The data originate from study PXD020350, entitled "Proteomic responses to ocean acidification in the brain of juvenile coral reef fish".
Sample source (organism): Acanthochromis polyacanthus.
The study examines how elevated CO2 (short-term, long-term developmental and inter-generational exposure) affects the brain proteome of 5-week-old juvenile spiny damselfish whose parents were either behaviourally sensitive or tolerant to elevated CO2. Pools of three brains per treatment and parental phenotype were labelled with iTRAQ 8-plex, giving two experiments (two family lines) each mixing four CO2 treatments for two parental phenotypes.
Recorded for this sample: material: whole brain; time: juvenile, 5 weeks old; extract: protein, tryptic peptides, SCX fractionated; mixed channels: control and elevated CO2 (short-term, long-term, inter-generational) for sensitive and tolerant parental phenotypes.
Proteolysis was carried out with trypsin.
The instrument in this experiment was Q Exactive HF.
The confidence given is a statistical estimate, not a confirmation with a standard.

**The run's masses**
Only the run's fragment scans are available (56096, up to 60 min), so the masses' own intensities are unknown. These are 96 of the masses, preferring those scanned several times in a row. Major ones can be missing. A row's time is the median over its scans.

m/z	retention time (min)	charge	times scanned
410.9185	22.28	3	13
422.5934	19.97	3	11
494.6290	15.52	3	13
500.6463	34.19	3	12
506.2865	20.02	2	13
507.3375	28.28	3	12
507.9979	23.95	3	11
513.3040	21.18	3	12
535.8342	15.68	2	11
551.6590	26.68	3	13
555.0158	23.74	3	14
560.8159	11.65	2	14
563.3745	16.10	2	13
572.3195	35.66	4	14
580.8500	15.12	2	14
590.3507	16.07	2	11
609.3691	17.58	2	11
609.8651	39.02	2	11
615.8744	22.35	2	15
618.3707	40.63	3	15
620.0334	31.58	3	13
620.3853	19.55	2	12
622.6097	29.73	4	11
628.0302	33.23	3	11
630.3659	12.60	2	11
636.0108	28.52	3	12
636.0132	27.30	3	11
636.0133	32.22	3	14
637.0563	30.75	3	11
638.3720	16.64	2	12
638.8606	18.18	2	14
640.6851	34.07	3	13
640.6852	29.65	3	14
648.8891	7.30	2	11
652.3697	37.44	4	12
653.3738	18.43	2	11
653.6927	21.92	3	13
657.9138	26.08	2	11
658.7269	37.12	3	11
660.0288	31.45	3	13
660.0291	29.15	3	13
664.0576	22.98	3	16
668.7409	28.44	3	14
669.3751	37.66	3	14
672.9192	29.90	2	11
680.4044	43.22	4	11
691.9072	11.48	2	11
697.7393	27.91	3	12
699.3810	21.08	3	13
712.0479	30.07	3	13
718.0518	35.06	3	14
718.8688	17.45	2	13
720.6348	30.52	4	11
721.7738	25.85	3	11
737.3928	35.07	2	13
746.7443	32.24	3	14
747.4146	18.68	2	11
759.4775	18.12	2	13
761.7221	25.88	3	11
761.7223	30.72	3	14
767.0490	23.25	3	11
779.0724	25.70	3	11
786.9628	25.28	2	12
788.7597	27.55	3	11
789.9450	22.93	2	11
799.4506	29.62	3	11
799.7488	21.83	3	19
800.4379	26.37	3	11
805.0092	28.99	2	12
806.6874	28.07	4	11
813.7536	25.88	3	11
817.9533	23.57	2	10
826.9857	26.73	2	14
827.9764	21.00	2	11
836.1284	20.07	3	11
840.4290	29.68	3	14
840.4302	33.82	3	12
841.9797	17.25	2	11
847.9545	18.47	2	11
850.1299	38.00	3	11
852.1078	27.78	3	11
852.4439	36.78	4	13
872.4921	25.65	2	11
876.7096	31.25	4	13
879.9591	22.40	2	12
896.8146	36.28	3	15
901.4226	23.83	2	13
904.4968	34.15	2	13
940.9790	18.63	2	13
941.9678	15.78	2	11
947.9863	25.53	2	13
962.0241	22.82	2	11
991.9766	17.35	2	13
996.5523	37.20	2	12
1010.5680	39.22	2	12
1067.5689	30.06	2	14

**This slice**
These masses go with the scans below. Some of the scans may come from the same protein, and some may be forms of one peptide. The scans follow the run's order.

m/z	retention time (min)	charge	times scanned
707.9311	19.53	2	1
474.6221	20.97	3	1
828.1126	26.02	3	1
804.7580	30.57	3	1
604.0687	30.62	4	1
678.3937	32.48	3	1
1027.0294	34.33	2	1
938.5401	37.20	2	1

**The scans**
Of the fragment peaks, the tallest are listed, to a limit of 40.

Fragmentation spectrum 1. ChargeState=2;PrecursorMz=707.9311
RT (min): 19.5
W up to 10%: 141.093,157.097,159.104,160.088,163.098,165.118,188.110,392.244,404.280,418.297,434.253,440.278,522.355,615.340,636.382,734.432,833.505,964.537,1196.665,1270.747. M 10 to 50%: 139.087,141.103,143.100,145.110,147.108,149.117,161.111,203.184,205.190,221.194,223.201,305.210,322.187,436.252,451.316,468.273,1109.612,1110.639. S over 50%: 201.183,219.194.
Leading candidate: (+304.21)-SLTQVMK(+304.21) [0.90]
Ions assigned: 305.21 [intact tag], 392.24 [b1], 451.32 [y1], 734.43 [b4], 833.51 [b5], 964.54 [b6]

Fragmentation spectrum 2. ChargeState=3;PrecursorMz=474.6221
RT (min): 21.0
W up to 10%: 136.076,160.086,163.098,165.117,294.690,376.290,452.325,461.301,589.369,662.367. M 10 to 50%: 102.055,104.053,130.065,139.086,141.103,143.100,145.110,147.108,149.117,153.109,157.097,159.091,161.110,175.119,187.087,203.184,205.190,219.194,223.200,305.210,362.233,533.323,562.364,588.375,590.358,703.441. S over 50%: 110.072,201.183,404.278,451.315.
Leading candidate: unknown

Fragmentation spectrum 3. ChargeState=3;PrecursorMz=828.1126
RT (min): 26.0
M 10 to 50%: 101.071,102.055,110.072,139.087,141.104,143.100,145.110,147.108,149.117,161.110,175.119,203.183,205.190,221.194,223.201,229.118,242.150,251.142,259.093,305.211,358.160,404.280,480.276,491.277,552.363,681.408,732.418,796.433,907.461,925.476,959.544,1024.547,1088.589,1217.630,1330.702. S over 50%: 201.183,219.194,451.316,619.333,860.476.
Leading candidate: (+304.21)-GEQLQVEELQVEDETK(+304.21) [0.99]
Ions assigned: 101.07 [immonium Q], 102.06 [immonium E], 229.12 [internal VE], 242.15 [internal QL], 259.09 [internal EE], 305.21 [intact tag], 358.16 [internal VEE], 451.32 [y1], 491.28 [b2], 552.36 [y2], 619.33 [b3], 681.41 [y3], 732.42 [b4], 796.43 [y4], 860.48 [b5], 907.46 [y5-H2O], 925.48 [y5], 959.54 [b6], 1024.55 [y6], 1088.59 [b7], 1217.63 [b8], 1330.70 [b9]

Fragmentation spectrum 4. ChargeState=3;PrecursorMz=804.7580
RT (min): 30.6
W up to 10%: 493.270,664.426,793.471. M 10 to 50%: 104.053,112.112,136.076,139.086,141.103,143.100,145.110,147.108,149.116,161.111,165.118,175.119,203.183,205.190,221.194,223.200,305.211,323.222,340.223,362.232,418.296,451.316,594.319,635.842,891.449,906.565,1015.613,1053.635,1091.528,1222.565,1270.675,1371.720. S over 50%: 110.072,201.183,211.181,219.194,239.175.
Leading candidate: (+304.21)-GMTPAEAEMHFLENVK(+304.21) [0.99]
Ions assigned: 104.05 [immonium M], 110.07 [immonium H], 305.21 [intact tag], 362.23 [b1], 451.32 [y1], 493.27 [b2], 594.32 [b3], 664.43 [y3], 793.47 [y4], 891.45 [b6], 1091.53 [b8], 1222.57 [b9]

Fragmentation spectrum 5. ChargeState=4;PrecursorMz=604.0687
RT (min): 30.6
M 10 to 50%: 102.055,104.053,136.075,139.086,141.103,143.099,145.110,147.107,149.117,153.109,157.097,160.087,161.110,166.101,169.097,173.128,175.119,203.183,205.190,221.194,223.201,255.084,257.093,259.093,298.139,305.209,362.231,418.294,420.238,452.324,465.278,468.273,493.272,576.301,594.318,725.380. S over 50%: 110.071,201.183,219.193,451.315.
Leading candidate: none found

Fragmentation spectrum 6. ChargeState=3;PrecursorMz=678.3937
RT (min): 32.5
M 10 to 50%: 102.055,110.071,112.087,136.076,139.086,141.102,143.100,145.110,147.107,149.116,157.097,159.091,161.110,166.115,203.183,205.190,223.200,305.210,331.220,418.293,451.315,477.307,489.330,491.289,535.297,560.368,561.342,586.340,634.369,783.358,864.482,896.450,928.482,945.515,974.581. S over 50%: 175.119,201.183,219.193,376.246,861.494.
Leading candidate: (+304.21)-AIAVSDLITSVTPERR at M+1 [0.99]
Ions assigned: 102.06 [immonium E], 112.09 [immonium R-NH3], 166.12 [y2²⁺], 175.12 [y1], 305.21 [intact tag], 331.22 [y2], 376.25 [b1], 489.33 [b2], 560.37 [b3], 586.34 [y10²⁺], 861.49 [b6], 928.48 [y8-NH3], 945.52 [y8], 974.58 [b7]

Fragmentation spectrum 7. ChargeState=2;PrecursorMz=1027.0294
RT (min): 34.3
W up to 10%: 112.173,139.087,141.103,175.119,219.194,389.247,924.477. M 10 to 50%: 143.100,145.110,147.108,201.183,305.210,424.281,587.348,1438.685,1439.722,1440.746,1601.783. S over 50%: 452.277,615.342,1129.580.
Leading candidate: (+304.21)-FYPPDPAQLSEDITR [0.90]
Ions assigned: 175.12 [y1], 305.21 [intact tag], 389.25 [y3], 424.28 [a1], 452.28 [b1], 587.35 [a2], 615.34 [b2], 924.48 [b5], 1129.58 [y10], 1601.78 [y14]

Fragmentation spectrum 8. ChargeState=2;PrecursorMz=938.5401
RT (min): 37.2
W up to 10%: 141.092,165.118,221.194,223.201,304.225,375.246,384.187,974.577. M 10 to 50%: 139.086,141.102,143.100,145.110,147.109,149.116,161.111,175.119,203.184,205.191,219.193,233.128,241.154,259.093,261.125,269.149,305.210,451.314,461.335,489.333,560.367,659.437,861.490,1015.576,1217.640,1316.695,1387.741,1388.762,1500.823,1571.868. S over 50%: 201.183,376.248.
Leading candidate: (+304.21)-AIAVSDLITSVTPER [0.99]
Ions assigned: 175.12 [y1], 305.21 [intact tag], 376.25 [b1], 384.19 [y3-NH3], 461.34 [a2], 489.33 [b2], 560.37 [b3], 659.44 [b4], 861.49 [b6], 974.58 [b7], 1015.58 [y9], 1217.64 [y11], 1316.70 [y12], 1387.74 [y13], 1500.82 [y14]

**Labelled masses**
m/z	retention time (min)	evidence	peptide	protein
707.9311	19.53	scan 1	(+304.21)-SLTQVMK(+304.21)	Zinc finger C2HC domain-containing protein 1A (A0A3Q1FQP6)
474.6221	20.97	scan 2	unknown	-
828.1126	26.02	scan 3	(+304.21)-GEQLQVEELQVEDETK(+304.21)	FERM domain-containing protein (A0A3Q1EKB8)
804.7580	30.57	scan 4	(+304.21)-GMTPAEAEMHFLENVK(+304.21)	FERM domain-containing protein (A0A3Q1EKB8)
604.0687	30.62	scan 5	unknown	-
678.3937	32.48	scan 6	(+304.21)-AIAVSDLITSVTPERR at M+1	FERM domain-containing protein (A0A3Q1EKB8)
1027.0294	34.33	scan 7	(+304.21)-FYPPDPAQLSEDITR	FERM domain-containing protein (A0A3Q1EKB8)
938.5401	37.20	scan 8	(+304.21)-AIAVSDLITSVTPER	FERM domain-containing protein (A0A3Q1EKB8)

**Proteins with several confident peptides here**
- Scans 3, 4, 6, 7 and 8: 5 peptides of FERM domain-containing protein (A0A3Q1EKB8). These scans cover residues 148-162, 236-251, 461-476 and 485-500 of its 911 residues.